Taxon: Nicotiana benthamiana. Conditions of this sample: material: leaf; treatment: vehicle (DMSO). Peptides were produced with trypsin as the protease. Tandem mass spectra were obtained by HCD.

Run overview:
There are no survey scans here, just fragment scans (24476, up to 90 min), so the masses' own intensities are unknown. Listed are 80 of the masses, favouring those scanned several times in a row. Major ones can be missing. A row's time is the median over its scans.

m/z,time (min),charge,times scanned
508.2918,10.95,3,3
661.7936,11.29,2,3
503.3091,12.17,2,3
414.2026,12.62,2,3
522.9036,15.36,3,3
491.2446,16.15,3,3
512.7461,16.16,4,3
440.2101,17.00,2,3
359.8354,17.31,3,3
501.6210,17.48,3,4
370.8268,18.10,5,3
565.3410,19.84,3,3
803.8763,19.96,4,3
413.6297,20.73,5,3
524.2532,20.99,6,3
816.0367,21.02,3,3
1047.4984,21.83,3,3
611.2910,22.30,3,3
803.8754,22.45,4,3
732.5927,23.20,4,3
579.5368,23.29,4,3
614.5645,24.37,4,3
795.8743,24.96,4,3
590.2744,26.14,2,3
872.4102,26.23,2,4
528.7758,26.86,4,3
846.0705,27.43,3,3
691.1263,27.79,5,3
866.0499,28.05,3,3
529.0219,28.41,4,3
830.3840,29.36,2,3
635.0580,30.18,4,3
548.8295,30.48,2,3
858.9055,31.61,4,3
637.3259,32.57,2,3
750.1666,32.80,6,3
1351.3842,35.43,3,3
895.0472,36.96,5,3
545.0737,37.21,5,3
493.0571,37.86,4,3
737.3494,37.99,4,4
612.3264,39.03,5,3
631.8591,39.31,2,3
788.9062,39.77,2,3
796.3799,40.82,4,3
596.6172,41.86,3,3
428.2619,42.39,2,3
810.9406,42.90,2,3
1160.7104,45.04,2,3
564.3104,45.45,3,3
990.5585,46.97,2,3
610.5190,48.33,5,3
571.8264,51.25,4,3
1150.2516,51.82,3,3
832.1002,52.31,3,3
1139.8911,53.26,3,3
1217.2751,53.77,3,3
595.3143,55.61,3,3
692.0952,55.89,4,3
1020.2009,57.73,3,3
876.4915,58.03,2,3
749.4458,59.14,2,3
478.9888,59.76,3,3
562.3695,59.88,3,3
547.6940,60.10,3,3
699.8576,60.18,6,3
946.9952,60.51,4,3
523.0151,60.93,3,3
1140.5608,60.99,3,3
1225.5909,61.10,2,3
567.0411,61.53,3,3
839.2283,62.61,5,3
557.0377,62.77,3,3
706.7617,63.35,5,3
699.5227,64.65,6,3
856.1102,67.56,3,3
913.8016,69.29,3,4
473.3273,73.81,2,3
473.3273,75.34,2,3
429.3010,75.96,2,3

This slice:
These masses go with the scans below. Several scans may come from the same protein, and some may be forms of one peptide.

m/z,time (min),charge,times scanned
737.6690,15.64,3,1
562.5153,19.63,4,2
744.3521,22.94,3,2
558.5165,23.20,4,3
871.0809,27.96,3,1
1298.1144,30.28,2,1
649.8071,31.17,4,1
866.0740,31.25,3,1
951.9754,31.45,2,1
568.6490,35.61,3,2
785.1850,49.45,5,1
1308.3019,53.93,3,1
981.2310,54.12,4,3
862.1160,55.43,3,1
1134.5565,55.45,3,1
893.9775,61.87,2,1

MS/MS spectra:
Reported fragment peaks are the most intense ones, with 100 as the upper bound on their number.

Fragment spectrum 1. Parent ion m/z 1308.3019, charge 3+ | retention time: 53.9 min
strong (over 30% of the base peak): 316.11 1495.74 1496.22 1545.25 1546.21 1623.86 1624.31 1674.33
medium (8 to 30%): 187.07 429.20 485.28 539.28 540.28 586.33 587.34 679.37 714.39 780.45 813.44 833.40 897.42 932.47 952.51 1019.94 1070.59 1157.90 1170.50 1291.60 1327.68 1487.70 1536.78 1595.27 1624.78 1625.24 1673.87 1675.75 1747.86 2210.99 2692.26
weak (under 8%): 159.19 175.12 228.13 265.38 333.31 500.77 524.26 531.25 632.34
Rank 1: GEELFTGVVPILVELDGDVN[Deamidated]GHKFSVSGEGEGDATYGK
Probability correct: 55%
Other possibilities: none
Fragment annotation: 187.07 is b2 | 316.11 is b3 | 429.20 is b4 | 539.28 is y5 | 833.40 is b8 | 932.47 is b9 | 1170.50 is y12 | 1327.68 is b25(2+) | 1487.70 is y29-NH3(2+) | 1496.22 is y29(2+) | 1595.27 is y31(2+) | 1674.33 is y33(2+) | 1747.86 is y34(2+)

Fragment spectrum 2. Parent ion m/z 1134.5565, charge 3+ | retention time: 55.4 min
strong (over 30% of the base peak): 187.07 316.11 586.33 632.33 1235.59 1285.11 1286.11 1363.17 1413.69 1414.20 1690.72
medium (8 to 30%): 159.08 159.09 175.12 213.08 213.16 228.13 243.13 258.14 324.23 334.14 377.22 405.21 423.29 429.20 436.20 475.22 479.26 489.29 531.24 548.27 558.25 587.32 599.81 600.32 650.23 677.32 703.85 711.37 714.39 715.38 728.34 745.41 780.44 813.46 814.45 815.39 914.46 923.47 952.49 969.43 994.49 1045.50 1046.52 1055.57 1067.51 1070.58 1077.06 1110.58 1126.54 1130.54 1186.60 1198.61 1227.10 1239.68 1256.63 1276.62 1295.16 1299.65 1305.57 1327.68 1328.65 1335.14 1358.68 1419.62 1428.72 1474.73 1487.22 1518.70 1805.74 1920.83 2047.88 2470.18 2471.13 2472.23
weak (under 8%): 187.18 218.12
Rank 1: GEELFTGVVPILVELDGDVNGHKFSVSGEGEGD
Probability correct: 90%
Other possibilities: none
Fragment annotation: 159.08 is a2 | 187.07 is b2 | 213.16 is internal-LV | 243.13 is internal-EL | 258.14 is internal-TGV | 316.11 is b3 | 324.23 is internal-PIL | 405.21 is internal-FTGV | 429.20 is b4 | 558.25 is b5-H2O | 650.23 is y7 | 677.32 is b6 | 815.39 is b8-H2O | 914.46 is b9-H2O | 1130.54 is y22(2+) | 1227.10 is y24-NH3(2+) | 1235.59 is y24(2+) | 1276.62 is y25-NH3(2+) | 1285.11 is y25(2+) | 1305.57 is y13 | 1363.17 is y27(2+) | 1413.69 is y28(2+) | 1414.20 is y28(2+) isotope | 1419.62 is y14 | 1487.22 is y29(2+) | 1518.70 is y15 | 1690.72 is y17 | 1805.74 is y18 | 2047.88 is y20 | 2470.18 is y24

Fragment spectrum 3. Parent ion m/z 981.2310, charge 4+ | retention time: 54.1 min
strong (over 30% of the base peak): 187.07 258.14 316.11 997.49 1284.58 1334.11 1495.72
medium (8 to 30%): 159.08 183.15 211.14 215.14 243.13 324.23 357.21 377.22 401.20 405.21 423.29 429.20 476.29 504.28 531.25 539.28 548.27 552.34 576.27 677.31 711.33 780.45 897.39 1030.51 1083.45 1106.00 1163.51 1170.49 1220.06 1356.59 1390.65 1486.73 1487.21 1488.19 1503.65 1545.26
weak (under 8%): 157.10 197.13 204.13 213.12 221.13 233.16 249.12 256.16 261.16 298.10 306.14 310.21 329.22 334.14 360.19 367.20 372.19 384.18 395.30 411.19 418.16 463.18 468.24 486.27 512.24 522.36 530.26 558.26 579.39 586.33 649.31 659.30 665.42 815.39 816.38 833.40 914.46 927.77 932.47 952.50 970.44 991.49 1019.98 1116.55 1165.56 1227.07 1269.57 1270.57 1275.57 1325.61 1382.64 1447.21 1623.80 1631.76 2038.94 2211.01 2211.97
Against scan 2, this peptide measures about 520.25 Da heavier. The peaks in common include that scan's b2, b3, b4 and b6. Moved by the same mass, divided by the ion's charge: that scan's y7 to 1170.49 (y12 here), y15 to 2038.94 (y20 here), y22(2+) to 1390.65 (y27(2+) here), y24(2+) to 1495.72 (y29(2+) here), y25(2+) to 1545.26 (y30(2+) here).
Rank 1: GEELFTGVVPILVELDGDVNGHKFSVSGEGEGDATYGK
Probability correct: 99%
Other possibilities: none
Fragment annotation: 157.10 is internal-GV | 159.08 is a2 | 183.15 is internal-PI-CO | 187.07 is b2 | 197.13 is internal-VP | 204.13 is y2 | 211.14 is internal-PI | 215.14 is internal-EL-CO | 221.13 is internal-FT-CO | 233.16 is internal-LF-CO | 243.13 is internal-EL | 249.12 is internal-FT | 256.16 is internal-GVV | 258.14 is internal-TGV | 261.16 is internal-LF | 298.10 is b3-H2O | 306.14 is internal-FTG | 310.21 is internal-VPI | 316.11 is b3 | 324.23 is internal-PIL | 357.21 is internal-TGVV | 367.20 is y3 | 401.20 is a4 | 405.21 is internal-FTGV | 411.19 is b4-H2O | 423.29 is internal-VPIL | 429.20 is b4 | 468.24 is y4 | 539.28 is y5 | 548.27 is a5 | 552.34 is internal-PILVE | 558.26 is b5-H2O | 576.27 is b5 | 659.30 is b6-H2O | 665.42 is internal-PILVEL | 677.31 is b6 | 711.33 is y7 | 815.39 is b8-H2O | 816.38 is y16(2+) | 833.40 is b8 | 897.39 is y9 | 914.46 is b9-H2O | 932.47 is b9 | 970.44 is y19(2+) | 997.49 is y29(3+) | 1019.98 is y20(2+) | 1030.51 is y30(3+) | 1083.45 is y11 | 1106.00 is y22(2+) | 1163.51 is y23(2+) | 1170.49 is y12 | 1220.06 is y24(2+) | 1269.57 is y13 | 1270.57 is y13 isotope | 1275.57 is y25-H2O(2+) | 1284.58 is y25(2+) | 1325.61 is y26-NH3(2+) | 1334.11 is y26(2+) | 1356.59 is y14 | 1390.65 is y27(2+) | 1447.21 is y28(2+) | 1486.73 is y29-H2O(2+) | 1487.21 is y29-NH3(2+) | 1495.72 is y29(2+) | 1503.65 is y15 | 1545.26 is y30(2+) | 1631.76 is y16 | 2038.94 is y20 | 2211.01 is y22

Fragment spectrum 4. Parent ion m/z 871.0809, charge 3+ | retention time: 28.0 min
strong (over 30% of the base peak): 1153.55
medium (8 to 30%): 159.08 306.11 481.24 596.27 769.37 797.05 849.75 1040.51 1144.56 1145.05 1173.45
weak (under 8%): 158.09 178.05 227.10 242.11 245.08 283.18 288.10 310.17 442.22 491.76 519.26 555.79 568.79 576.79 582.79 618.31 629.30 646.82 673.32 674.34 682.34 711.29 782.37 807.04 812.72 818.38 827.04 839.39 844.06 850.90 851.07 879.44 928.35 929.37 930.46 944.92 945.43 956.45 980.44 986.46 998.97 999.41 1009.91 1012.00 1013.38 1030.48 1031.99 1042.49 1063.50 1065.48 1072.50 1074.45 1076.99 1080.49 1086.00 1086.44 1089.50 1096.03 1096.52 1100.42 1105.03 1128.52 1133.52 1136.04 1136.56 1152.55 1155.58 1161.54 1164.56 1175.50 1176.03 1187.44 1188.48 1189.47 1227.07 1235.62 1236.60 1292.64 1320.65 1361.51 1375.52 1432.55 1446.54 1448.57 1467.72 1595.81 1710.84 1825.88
Rank 1: SAM[Oxidation]PEGYVQERTIFFKDDGNYK
Probability correct: 90%
Other possibilities: none
Fragment annotation: 159.08 is b2 | 227.10 is internal-PE | 242.11 is b3-CH4SO | 288.10 is b3-H2O | 306.11 is b3 | 310.17 is y2 | 481.24 is y4 | 596.27 is y5 | 674.34 is y11(2+) | 711.29 is y6 | 769.37 is y19(3+) | 818.38 is y20(3+) | 839.39 is y7 | 849.75 is p-CH4SO(3+) | 930.46 is y15(2+) | 986.46 is y8 | 1012.00 is y16(2+) | 1031.99 is y17-NH3(2+) | 1040.51 is y17(2+) | 1086.00 is b19-NH3(2+) | 1096.03 is y18-H2O(2+) | 1096.52 is y18-NH3(2+) | 1105.03 is y18(2+) | 1133.52 is y9 | 1144.56 is y19-H2O(2+) | 1145.05 is y19-NH3(2+) | 1153.55 is y19(2+) | 1227.07 is y20(2+)

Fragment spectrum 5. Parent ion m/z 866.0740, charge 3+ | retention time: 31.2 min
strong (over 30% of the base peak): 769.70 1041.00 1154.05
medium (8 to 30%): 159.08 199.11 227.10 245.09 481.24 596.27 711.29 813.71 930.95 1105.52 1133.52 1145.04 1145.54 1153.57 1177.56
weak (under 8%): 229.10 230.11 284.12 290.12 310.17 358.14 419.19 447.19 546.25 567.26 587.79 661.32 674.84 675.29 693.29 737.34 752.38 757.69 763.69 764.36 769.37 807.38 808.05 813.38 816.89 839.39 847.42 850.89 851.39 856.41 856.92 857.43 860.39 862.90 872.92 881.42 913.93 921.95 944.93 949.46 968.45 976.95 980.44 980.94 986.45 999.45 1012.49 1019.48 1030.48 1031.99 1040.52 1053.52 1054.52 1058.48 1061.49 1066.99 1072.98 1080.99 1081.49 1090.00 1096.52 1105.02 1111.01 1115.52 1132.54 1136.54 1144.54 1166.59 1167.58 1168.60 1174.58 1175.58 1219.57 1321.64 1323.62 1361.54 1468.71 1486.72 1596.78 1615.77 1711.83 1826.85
Compared with scan 4, this peptide measures about 15.02 Da lighter. Recurring here: scan 4's b2, y2, y4, y5, y6, y7, y8 and y9. Shifted by that mass, divided by the ion's charge: scan 4's y20(2+) to 1219.57, y20(3+) to 813.38.
Rank 1: SAMPEGYVQ[Deamidated]ERTIFFKDDGNYK
Probability correct: 99%
Other possibilities: none
Fragment annotation: 159.08 is b2 | 199.11 is internal-PE-CO | 227.10 is internal-PE | 229.10 is internal-MP | 284.12 is internal-PEG | 290.12 is b3 | 310.17 is y2 | 358.14 is internal-MPE | 447.19 is internal-PEGY | 481.24 is y4 | 546.25 is internal-PEGYV | 567.26 is y9(2+) | 596.27 is y5 | 675.29 is internal-PEGYVQ[Deamidated] | 693.29 is y6-H2O | 711.29 is y6 | 752.38 is y12(2+) | 769.70 is y19(3+) | 813.38 is y20(3+) | 813.71 is y20(3+) isotope | 816.89 is y13(2+) | 839.39 is y7 | 860.39 is p-NH3(3+) | 872.92 is y14-NH3(2+) | 881.42 is y14(2+) | 921.95 is y15-H2O(2+) | 930.95 is y15(2+) | 968.45 is y8-H2O | 986.45 is y8 | 1012.49 is y16(2+) | 1031.99 is y17-H2O(2+) | 1041.00 is y17(2+) | 1058.48 is b18(2+) | 1096.52 is y18-H2O(2+) | 1105.52 is y18(2+) | 1115.52 is y9-H2O | 1133.52 is y9 | 1145.04 is y19-H2O(2+) | 1145.54 is y19-NH3(2+) | 1154.05 is y19(2+) | 1219.57 is y20(2+) | 1486.72 is y12-NH3 | 1615.77 is y13-NH3

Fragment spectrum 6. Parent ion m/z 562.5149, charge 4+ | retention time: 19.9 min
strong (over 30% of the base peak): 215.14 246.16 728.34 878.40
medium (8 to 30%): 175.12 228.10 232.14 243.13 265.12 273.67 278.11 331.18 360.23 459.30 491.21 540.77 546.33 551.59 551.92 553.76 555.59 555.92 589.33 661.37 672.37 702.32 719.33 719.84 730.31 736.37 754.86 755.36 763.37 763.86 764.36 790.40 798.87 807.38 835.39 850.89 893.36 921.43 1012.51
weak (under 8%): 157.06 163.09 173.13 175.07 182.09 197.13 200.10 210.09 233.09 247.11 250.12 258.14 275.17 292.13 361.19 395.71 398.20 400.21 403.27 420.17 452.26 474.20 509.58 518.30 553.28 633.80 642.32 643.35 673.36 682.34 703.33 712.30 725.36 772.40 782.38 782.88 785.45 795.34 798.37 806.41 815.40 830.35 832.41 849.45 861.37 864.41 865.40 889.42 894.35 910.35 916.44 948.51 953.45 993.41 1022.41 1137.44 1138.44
Rank 1: LEYNYN[Deamidated]SHNVYIM[Oxidation]ADKQK
Probability correct: 60%
Other possibilities: LEYNYNSHN[Deamidated]VYIM[Oxidation]ADKQK - 25%; LEYN[Deamidated]YNSHNVYIM[Oxidation]ADKQK - 10%
Positional isomers that this scan does not fully resolve.
Fragment annotation (top candidate): 215.14 is a2 | 243.13 is b2 | 258.14 is y2-NH3 | 275.17 is y2 | 403.27 is y3 | 518.30 is y4 | 589.33 is y5 | 672.37 is y6-CH4SO | 719.33 is y6-NH3 | 725.36 is y12(2+) | 736.37 is y6 | 782.88 is y13(2+) | 785.45 is y7-CH4SO | 832.41 is y7-NH3 | 849.45 is y7 | 864.41 is y14(2+) | 865.40 is b14(2+) | 921.43 is y15(2+) | 1012.51 is y8 | 1022.41 is b8

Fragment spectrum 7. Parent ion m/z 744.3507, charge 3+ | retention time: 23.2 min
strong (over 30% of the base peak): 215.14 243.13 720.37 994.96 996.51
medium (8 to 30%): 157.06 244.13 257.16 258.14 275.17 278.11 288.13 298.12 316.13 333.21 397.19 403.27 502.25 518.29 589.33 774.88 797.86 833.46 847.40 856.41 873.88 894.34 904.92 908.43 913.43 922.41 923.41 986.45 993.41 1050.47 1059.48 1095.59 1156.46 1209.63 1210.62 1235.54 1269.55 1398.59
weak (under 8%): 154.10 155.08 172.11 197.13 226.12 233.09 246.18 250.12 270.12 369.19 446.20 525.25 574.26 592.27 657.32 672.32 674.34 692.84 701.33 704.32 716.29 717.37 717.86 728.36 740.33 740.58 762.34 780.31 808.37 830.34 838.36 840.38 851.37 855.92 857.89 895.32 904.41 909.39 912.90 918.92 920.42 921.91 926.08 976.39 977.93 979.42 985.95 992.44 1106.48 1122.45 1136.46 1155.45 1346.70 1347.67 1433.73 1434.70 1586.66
Rank 1: LEYNYNSHN[Deamidated]VYIMADKQK
Probability correct: 95%
Other possibilities: none
Fragment annotation: 215.14 is a2 | 243.13 is b2 | 250.12 is internal-YN-CO | 257.16 is y2-H2O | 258.14 is y2-NH3 | 275.17 is y2 | 278.11 is internal-YN | 403.27 is y3 | 446.20 is internal-MADK | 518.29 is y4 | 589.33 is y5 | 674.34 is y11(2+) | 717.86 is y12(2+) | 720.37 is y6 | 774.88 is y13(2+) | 833.46 is y7 | 847.40 is y14-H2O(2+) | 856.41 is y14(2+) | 904.92 is y15-NH3(2+) | 913.43 is y15(2+) | 985.95 is y16-H2O(2+) | 986.45 is y16-NH3(2+) | 994.96 is y16(2+) | 996.51 is y8 | 1050.47 is y17-H2O(2+) | 1059.48 is y17(2+) | 1095.59 is y9 | 1136.46 is b9 | 1210.62 is y10 | 1235.54 is b10 | 1347.67 is y11 | 1398.59 is b11 | 1434.70 is y12

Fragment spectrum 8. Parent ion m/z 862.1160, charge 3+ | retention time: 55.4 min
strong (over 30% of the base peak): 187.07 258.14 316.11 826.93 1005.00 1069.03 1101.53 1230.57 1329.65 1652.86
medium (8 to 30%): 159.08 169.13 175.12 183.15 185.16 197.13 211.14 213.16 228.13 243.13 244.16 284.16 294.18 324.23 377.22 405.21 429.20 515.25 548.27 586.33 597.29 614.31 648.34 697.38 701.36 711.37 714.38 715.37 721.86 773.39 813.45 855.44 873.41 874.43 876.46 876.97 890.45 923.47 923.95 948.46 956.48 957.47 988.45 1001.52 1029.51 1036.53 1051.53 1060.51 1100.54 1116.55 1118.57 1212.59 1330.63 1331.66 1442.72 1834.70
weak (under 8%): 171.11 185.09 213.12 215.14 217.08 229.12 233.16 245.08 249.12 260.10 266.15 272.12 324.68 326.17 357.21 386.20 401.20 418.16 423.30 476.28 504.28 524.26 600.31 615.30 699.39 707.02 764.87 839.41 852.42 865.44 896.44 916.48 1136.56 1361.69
Relative to scan 2, the neutral mass is about 817.32 Da lighter. The peaks in common include scan 2's b2, b3 and b4. Shifted by that mass, divided by the ion's charge: that scan's y15 to 701.36 (y6 here), y17 to 873.41 (y8 here), y20 to 1230.57 (y11 here), y22(2+) to 721.86 (y13(2+) here), y24 to 1652.86 (y15 here).
Rank 1: GEELFTGVVPILVELDGDVNGHKF
Probability correct: 99%
Other possibilities: none
Fragment annotation: 159.08 is a2 | 187.07 is b2 | 258.14 is internal-TGV | 272.12 is internal-GDV | 294.18 is y2 | 316.11 is b3 | 324.23 is internal-PIL | 357.21 is internal-TGVV | 401.20 is a4 | 405.21 is internal-FTGV | 423.30 is internal-VPIL | 429.20 is b4 | 701.36 is y6 | 721.86 is y13(2+) | 826.93 is y15(2+) | 873.41 is y8 | 876.46 is y16(2+) | 988.45 is y9 | 1029.51 is b10 | 1101.53 is y10 | 1230.57 is y11 | 1329.65 is y12 | 1442.72 is y13 | 1652.86 is y15

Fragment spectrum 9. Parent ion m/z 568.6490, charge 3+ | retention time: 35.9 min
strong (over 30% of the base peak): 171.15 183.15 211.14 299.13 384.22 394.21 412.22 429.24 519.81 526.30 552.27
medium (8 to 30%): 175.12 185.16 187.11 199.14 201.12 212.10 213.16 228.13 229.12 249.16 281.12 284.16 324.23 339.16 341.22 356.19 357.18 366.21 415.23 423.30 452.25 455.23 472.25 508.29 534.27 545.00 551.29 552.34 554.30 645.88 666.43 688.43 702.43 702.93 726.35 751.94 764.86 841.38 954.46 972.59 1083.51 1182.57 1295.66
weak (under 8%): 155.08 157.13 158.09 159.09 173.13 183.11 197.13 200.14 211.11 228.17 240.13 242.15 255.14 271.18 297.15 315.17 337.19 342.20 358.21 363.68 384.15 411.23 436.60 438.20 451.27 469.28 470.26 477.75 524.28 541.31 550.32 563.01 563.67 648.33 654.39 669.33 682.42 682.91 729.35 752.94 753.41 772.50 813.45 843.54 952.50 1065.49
Rank 1: VVPILVELDGDVNGHK
Probability correct: 99%
Other possibilities: none
Fragment annotation: 171.15 is a2 | 199.14 is b2 | 363.68 is y7(2+) | 455.23 is y4 | 554.30 is y5 | 648.33 is y12(2+) | 669.33 is y6 | 726.35 is y7 | 753.41 is y14(2+) | 841.38 is y8 | 954.46 is y9 | 1065.49 is y10-H2O | 1083.51 is y10 | 1182.57 is y11 | 1295.66 is y12

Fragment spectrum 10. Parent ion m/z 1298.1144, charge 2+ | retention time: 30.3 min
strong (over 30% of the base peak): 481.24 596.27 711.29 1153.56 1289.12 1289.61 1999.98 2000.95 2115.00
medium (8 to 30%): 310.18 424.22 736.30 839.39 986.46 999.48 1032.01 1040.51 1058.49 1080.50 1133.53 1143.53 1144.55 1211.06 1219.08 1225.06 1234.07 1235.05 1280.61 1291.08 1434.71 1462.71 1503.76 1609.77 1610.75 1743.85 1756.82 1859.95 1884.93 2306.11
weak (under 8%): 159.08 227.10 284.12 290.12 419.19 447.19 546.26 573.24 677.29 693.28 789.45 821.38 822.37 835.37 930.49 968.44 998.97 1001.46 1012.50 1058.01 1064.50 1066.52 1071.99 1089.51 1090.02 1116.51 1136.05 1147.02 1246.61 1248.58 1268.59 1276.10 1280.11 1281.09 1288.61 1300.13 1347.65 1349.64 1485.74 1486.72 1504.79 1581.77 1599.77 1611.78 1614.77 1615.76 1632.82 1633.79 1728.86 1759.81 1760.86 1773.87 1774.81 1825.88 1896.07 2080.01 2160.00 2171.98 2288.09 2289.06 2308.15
Relative to scan 5, the neutral mass is about 0.99 Da lighter. The peaks in common include scan 5's b3, y2, y4, y5, y6, y7, y8 and y9. Moved by the same mass, divided by the ion's charge: scan 5's b18(2+) to 1058.01, y17(2+) to 1040.51, y19(2+) to 1153.56, y20(2+) to 1219.08.
Rank 1: SAMPEGYVQERTIFFKDDGNYK
Probability correct: 99%
Other possibilities: none
Fragment annotation: 159.08 is b2 | 227.10 is internal-PE | 284.12 is internal-PEG | 290.12 is b3 | 310.18 is y2 | 424.22 is y3 | 447.19 is internal-PEGY | 481.24 is y4 | 546.26 is internal-PEGYV | 573.24 is b6 | 596.27 is y5 | 693.28 is y6-H2O | 711.29 is y6 | 736.30 is b7 | 821.38 is y7-H2O | 822.37 is y7-NH3 | 835.37 is b8 | 839.39 is y7 | 968.44 is y8-H2O | 986.46 is y8 | 1032.01 is y17-NH3(2+) | 1040.51 is y17(2+) | 1058.01 is b18(2+) | 1116.51 is y9-NH3 | 1133.53 is y9 | 1143.53 is b20(2+) | 1144.55 is y19-H2O(2+) | 1153.56 is y19(2+) | 1219.08 is y20(2+) | 1225.06 is b21(2+) | 1246.61 is y10 | 1248.58 is b11 | 1289.12 is p-H2O(2+) | 1289.61 is p-NH3(2+) | 1347.65 is y11 | 1349.64 is b12 | 1434.71 is a13 | 1462.71 is b13 | 1485.74 is y12-H2O | 1486.72 is y12-NH3 | 1503.76 is y12 | 1581.77 is a14 | 1609.77 is b14 | 1614.77 is y13-H2O | 1615.76 is y13-NH3 | 1632.82 is y13 | 1743.85 is y14-NH3 | 1756.82 is b15 | 1760.86 is y14 | 1859.95 is y15 | 1884.93 is b16 | 1999.98 is b17 | 2080.01 is y17 | 2115.00 is b18 | 2171.98 is b19 | 2288.09 is y19-H2O | 2289.06 is y19-NH3 | 2306.11 is y19

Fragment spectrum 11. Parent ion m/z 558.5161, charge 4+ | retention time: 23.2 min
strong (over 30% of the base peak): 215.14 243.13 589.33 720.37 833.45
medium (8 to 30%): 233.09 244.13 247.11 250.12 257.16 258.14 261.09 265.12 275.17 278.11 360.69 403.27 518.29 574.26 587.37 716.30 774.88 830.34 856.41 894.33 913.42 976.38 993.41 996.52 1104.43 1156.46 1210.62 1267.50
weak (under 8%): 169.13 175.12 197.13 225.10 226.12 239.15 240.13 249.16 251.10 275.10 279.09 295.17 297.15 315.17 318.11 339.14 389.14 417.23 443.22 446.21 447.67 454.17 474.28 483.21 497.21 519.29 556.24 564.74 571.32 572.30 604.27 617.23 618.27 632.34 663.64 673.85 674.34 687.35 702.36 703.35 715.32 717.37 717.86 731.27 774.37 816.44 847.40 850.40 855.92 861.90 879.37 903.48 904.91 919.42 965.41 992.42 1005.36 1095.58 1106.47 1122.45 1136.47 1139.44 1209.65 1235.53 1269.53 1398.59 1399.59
Same neutral mass as scan 7, in a different charge state and at about the same time. Shared peaks include scan 7's y7, y8, y9, y10, y11(2+), y13(2+), y14(2+) and y15(2+).
Rank 1: LEYNYNSHN[Deamidated]VYIMADKQK
Probability correct: 75%
Other possibilities: LEYNYN[Deamidated]SHNVYIMADKQK - 20%
Positional isomers that this scan does not fully resolve.
Fragment annotation (top candidate): 215.14 is a2 | 225.10 is internal-SH | 243.13 is b2 | 244.13 is internal-DK | 250.12 is internal-YN-CO | 257.16 is y2-H2O | 258.14 is y2-NH3 | 275.17 is y2 | 278.11 is internal-YN | 295.17 is y5(2+) | 315.17 is internal-ADK | 318.11 is internal-MAD | 339.14 is internal-NSH | 360.69 is y6(2+) | 403.27 is y3 | 417.23 is y7(2+) | 443.22 is internal-ADKQ | 446.21 is internal-MADK | 454.17 is internal-NSHN[Deamidated] | 518.29 is y4 | 571.32 is y5-H2O | 572.30 is y5-NH3 | 589.33 is y5 | 618.27 is b10(2+) | 663.64 is y16(3+) | 674.34 is y11(2+) | 702.36 is y6-H2O | 720.37 is y6 | 774.88 is y13(2+) | 833.45 is y7 | 847.40 is y14-H2O(2+) | 856.41 is y14(2+) | 904.91 is y15-NH3(2+) | 913.42 is y15(2+) | 996.52 is y8 | 1095.58 is y9 | 1136.47 is b9 | 1210.62 is y10 | 1235.53 is b10 | 1398.59 is b11 | 1399.59 is b11 isotope

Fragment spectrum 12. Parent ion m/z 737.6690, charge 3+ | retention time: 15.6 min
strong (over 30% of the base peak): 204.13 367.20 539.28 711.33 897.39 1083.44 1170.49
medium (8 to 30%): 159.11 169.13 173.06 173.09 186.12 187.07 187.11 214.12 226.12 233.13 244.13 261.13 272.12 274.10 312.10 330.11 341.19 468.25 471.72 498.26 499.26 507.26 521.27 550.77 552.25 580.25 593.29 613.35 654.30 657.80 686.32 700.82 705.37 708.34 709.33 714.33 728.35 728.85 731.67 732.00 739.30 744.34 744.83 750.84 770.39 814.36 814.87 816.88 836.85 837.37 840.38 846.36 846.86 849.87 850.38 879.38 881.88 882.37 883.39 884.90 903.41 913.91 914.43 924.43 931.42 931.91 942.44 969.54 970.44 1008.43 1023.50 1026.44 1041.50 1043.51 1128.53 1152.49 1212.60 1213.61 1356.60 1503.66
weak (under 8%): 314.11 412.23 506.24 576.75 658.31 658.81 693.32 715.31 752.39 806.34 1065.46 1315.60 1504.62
Relative to scan 3, the neutral mass is about 1710.91 Da lighter. Recurring here: scan 3's y5, y7, y9, y11, y12, y14, y15 and y19(2+).
Rank 1: GDVNGHKFSVSGEGEGDATYGK
Probability correct: 99%
Other possibilities: none
Fragment annotation: 173.06 is b2 | 173.09 is internal-AT | 186.12 is y2-H2O | 187.07 is internal-GE | 187.11 is y2-NH3 | 204.13 is y2 | 214.12 is internal-VN | 244.13 is a3 | 272.12 is b3 | 274.10 is internal-SGE | 367.20 is y3 | 468.25 is y4 | 471.72 is b9(2+) | 521.27 is b10(2+) | 539.28 is y5 | 552.25 is a6 | 576.75 is y12-H2O(2+) | 580.25 is b6 | 593.29 is b12(2+) | 654.30 is y6 | 657.80 is b13(2+) | 686.32 is b14(2+) | 693.32 is y7-H2O | 708.34 is b7 | 711.33 is y7 | 731.67 is p-H2O(3+) | 732.00 is p-NH3(3+) | 750.84 is b15(2+) | 836.85 is b17(2+) | 840.38 is y8 | 879.38 is y9-H2O | 884.90 is y17(2+) | 897.39 is y9 | 913.91 is b19-H2O(2+) | 924.43 is b9-H2O | 942.44 is b9 | 970.44 is y19(2+) | 1008.43 is y10-H2O | 1023.50 is b10-H2O | 1026.44 is y10 | 1041.50 is b10 | 1065.46 is y11-H2O | 1083.44 is y11 | 1128.53 is b11 | 1152.49 is y12-H2O | 1170.49 is y12 | 1356.60 is y14 | 1503.66 is y15

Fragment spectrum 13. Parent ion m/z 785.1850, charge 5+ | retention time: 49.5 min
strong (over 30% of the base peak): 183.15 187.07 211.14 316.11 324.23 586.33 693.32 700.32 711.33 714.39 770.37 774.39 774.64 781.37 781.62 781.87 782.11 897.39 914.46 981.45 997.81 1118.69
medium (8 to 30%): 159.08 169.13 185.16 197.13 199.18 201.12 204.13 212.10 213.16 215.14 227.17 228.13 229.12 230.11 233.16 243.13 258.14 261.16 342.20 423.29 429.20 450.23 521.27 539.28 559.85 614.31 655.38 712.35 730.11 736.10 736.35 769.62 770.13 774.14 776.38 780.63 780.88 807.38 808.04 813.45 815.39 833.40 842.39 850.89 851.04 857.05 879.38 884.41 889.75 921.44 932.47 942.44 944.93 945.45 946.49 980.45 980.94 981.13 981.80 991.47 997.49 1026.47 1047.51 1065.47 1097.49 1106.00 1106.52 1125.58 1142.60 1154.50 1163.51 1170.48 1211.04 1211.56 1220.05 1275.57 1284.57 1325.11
Same neutral mass as scan 3, in a different charge state, but 5 min earlier. The peaks in common include scan 3's y7, y9, y12, y22(2+), y23(2+), y24(2+), y25(2+) and y29(3+).
Rank 1: GEELFTGVVPILVELDGDVNGHKFSVSGEGEGDATYGK
Probability correct: 90%
Other possibilities: none
Fragment annotation: 159.08 is a2 | 187.07 is b2 | 204.13 is y2 | 258.14 is internal-TGV | 316.11 is b3 | 324.23 is internal-PIL | 342.20 is internal-LVE | 423.29 is internal-VPIL | 429.20 is b4 | 450.23 is y4-H2O | 521.27 is y5-H2O | 539.28 is y5 | 693.32 is y7-H2O | 711.33 is y7 | 807.38 is y16-H2O(2+) | 815.39 is b8-H2O | 833.40 is b8 | 879.38 is y9-H2O | 889.75 is y26(3+) | 897.39 is y9 | 914.46 is b9-H2O | 932.47 is b9 | 997.49 is y29(3+) | 1097.49 is y22-NH3(2+) | 1106.00 is y22(2+) | 1142.60 is b11 | 1154.50 is y23-H2O(2+) | 1163.51 is y23(2+) | 1170.48 is y12 | 1211.04 is y24-H2O(2+) | 1211.56 is y24-NH3(2+) | 1220.05 is y24(2+) | 1275.57 is y25-H2O(2+) | 1284.57 is y25(2+) | 1325.11 is y26-H2O(2+)

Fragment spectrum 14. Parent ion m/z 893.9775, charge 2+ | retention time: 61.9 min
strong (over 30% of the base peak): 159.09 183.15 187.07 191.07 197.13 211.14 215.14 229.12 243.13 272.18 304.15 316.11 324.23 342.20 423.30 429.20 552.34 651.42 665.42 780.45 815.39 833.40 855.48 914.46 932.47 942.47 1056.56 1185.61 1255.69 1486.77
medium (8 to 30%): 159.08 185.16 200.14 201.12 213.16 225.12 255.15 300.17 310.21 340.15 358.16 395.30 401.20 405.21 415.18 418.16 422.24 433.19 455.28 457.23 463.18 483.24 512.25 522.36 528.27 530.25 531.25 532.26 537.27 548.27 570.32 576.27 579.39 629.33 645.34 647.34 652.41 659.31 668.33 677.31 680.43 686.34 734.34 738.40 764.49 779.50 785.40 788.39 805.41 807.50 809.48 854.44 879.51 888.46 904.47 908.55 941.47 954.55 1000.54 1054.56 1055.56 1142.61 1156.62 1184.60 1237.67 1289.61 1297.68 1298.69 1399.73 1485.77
Relative to scan 8, the neutral mass is about 797.39 Da lighter. The peaks in common include that scan's b2, b3 and b4. Moved by the same mass: that scan's y9 to 191.07 (y2 here), y10 to 304.15 (y3 here), y11 to 433.19 (y4 here), y12 to 532.26 (y5 here), y13 to 645.34 (y6 here).
Rank 1: GEELFTGVVPILVELDG
Probability correct: 99%
Other possibilities: none
Fragment annotation: 159.08 is a2 | 187.07 is b2 | 191.07 is y2 | 304.15 is y3 | 310.21 is internal-VPI | 316.11 is b3 | 324.23 is internal-PIL | 340.15 is internal-ELD-H2O | 342.20 is internal-LVE | 358.16 is internal-ELD | 401.20 is a4 | 405.21 is internal-FTGV | 415.18 is y4-H2O | 423.30 is internal-VPIL | 429.20 is b4 | 433.19 is y4 | 455.28 is internal-ILVE | 457.23 is internal-VELD | 532.26 is y5 | 548.27 is a5 | 552.34 is internal-PILVE | 576.27 is b5 | 645.34 is y6 | 659.31 is b6-H2O | 665.42 is internal-PILVEL | 677.31 is b6 | 734.34 is b7 | 805.41 is a8 | 815.39 is b8-H2O | 833.40 is b8 | 855.48 is y8 | 904.47 is a9 | 914.46 is b9-H2O | 932.47 is b9 | 954.55 is y9 | 1142.61 is b11 | 1237.67 is b12-H2O | 1255.69 is b12

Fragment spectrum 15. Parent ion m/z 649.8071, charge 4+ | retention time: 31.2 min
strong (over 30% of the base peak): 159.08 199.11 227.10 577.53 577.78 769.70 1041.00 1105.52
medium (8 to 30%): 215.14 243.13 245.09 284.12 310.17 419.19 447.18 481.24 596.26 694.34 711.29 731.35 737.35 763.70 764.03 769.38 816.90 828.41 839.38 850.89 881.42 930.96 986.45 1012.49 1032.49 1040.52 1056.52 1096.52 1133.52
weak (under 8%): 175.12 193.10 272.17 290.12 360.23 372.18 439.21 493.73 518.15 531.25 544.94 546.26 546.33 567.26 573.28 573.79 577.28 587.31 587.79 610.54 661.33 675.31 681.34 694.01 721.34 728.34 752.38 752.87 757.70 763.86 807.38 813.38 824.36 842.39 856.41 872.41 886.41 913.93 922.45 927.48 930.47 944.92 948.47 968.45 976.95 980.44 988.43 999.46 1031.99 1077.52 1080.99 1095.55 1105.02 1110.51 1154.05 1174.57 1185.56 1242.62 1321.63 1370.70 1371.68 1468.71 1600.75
The same neutral mass as scan 5, in a different charge state and at about the same time. Recurring here: scan 5's y14(2+), y15(2+), y16(2+), y17(2+), y18(2+), y19(2+), y19(3+) and y20(3+).
Rank 1: SAMPEGYVQ[Deamidated]ERTIFFKDDGNYK
Probability correct: 98%
Other possibilities: none
Fragment annotation: 159.08 is b2 | 199.11 is internal-PE-CO | 215.14 is internal-TI | 227.10 is internal-PE | 284.12 is internal-PEG | 290.12 is b3 | 310.17 is y2 | 447.18 is internal-PEGY | 481.24 is y4 | 493.73 is y8(2+) | 544.94 is y13(3+) | 567.26 is y9(2+) | 577.53 is y19(4+) | 577.78 is y19(4+) isotope | 596.26 is y5 | 694.34 is y17(3+) | 711.29 is y6 | 737.35 is y18(3+) | 752.38 is y12(2+) | 769.70 is y19(3+) | 813.38 is y20(3+) | 816.90 is y13(2+) | 839.38 is y7 | 872.41 is y14-H2O(2+) | 881.42 is y14(2+) | 922.45 is y15-NH3(2+) | 930.96 is y15(2+) | 968.45 is y8-H2O | 986.45 is y8 | 1012.49 is y16(2+) | 1031.99 is y17-H2O(2+) | 1032.49 is y17-NH3(2+) | 1041.00 is y17(2+) | 1096.52 is y18-H2O(2+) | 1105.52 is y18(2+) | 1133.52 is y9 | 1154.05 is y19(2+)

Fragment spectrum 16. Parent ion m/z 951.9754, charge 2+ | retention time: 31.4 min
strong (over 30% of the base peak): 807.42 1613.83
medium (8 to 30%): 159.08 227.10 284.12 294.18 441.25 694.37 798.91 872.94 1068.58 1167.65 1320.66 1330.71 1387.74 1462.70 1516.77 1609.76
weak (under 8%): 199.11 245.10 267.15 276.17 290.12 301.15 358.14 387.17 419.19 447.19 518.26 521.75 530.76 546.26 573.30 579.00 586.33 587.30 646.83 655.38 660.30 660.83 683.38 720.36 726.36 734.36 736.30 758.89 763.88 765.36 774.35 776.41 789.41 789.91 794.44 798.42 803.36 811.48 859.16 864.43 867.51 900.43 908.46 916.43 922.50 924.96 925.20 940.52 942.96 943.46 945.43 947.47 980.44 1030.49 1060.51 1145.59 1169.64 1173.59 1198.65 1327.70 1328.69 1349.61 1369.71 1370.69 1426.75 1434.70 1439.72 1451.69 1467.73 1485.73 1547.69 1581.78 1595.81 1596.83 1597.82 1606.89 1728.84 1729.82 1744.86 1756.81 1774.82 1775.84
Relative to scan 10, this peptide measures about 692.28 Da lighter. The peaks in common include that scan's b2, b3, b7, b12, b13 and b14. Moved by the same mass: that scan's y8 to 294.18 (y2 here), y9 to 441.25 (y3 here), y11 to 655.38 (y5 here), y12 to 811.48 (y6 here), y14 to 1068.58 (y8 here).
Rank 1: SAMPEGYVQERTIFFK
Probability correct: 99%
Other possibilities: none
Fragment annotation: 159.08 is b2 | 199.11 is internal-PE-CO | 227.10 is internal-PE | 276.17 is y2-H2O | 284.12 is internal-PEG | 290.12 is b3 | 294.18 is y2 | 358.14 is internal-MPE | 387.17 is b4 | 441.25 is y3 | 447.19 is internal-PEGY | 546.26 is internal-PEGYV | 655.38 is y5 | 694.37 is y11(2+) | 736.30 is b7 | 758.89 is y12(2+) | 798.42 is y13-H2O(2+) | 798.91 is y13-NH3(2+) | 807.42 is y13(2+) | 811.48 is y6 | 864.43 is y14-NH3(2+) | 872.94 is y14(2+) | 908.46 is y15(2+) | 940.52 is y7 | 942.96 is p-H2O(2+) | 943.46 is p-NH3(2+) | 1068.58 is y8 | 1167.65 is y9 | 1330.71 is y10 | 1349.61 is b12 | 1369.71 is y11-H2O | 1370.69 is y11-NH3 | 1387.74 is y11 | 1434.70 is a13 | 1462.70 is b13 | 1516.77 is y12 | 1581.78 is a14 | 1595.81 is y13-H2O | 1609.76 is b14 | 1613.83 is y13 | 1744.86 is y14

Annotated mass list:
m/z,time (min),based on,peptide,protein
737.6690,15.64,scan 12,GDVNGHKFSVSGEGEGDATYGK,gfp
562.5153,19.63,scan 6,LEYNYN[Deamidated]SHNVYIM[Oxidation]ADKQK (site uncertain),gfp
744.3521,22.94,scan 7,LEYNYNSHN[Deamidated]VYIMADKQK,gfp
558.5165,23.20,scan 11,LEYNYNSHN[Deamidated]VYIMADKQK (site uncertain),gfp
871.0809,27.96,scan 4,SAM[Oxidation]PEGYVQERTIFFKDDGNYK,gfp
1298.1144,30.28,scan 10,SAMPEGYVQERTIFFKDDGNYK,gfp
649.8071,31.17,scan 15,SAMPEGYVQ[Deamidated]ERTIFFKDDGNYK,gfp
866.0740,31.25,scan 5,SAMPEGYVQ[Deamidated]ERTIFFKDDGNYK,gfp
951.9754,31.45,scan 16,SAMPEGYVQERTIFFK,gfp
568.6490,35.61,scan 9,VVPILVELDGDVNGHK,gfp
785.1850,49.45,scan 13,GEELFTGVVPILVELDGDVNGHKFSVSGEGEGDATYGK,gfp
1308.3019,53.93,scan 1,GEELFTGVVPILVELDGDVN[Deamidated]GHKFSVSGEGEGDATYGK (uncertain),"gfp, if the peptide is right"
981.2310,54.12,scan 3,GEELFTGVVPILVELDGDVNGHKFSVSGEGEGDATYGK,gfp
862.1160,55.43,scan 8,GEELFTGVVPILVELDGDVNGHKF,gfp
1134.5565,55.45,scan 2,GEELFTGVVPILVELDGDVNGHKFSVSGEGEGD,gfp
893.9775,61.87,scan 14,GEELFTGVVPILVELDG,gfp

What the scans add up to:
- Scans 2, 3, 4, 5, 6, 7, 8, 9, 10, 11, 12, 13, 14, 15 and 16: 9 peptides of Green fluorescent protein (gfp, W6KDG8, Nicotiana benthamiana). These scans cover residues 4-41, 86-107 and 141-158 of its 238 residues. Scan 1 may belong here too.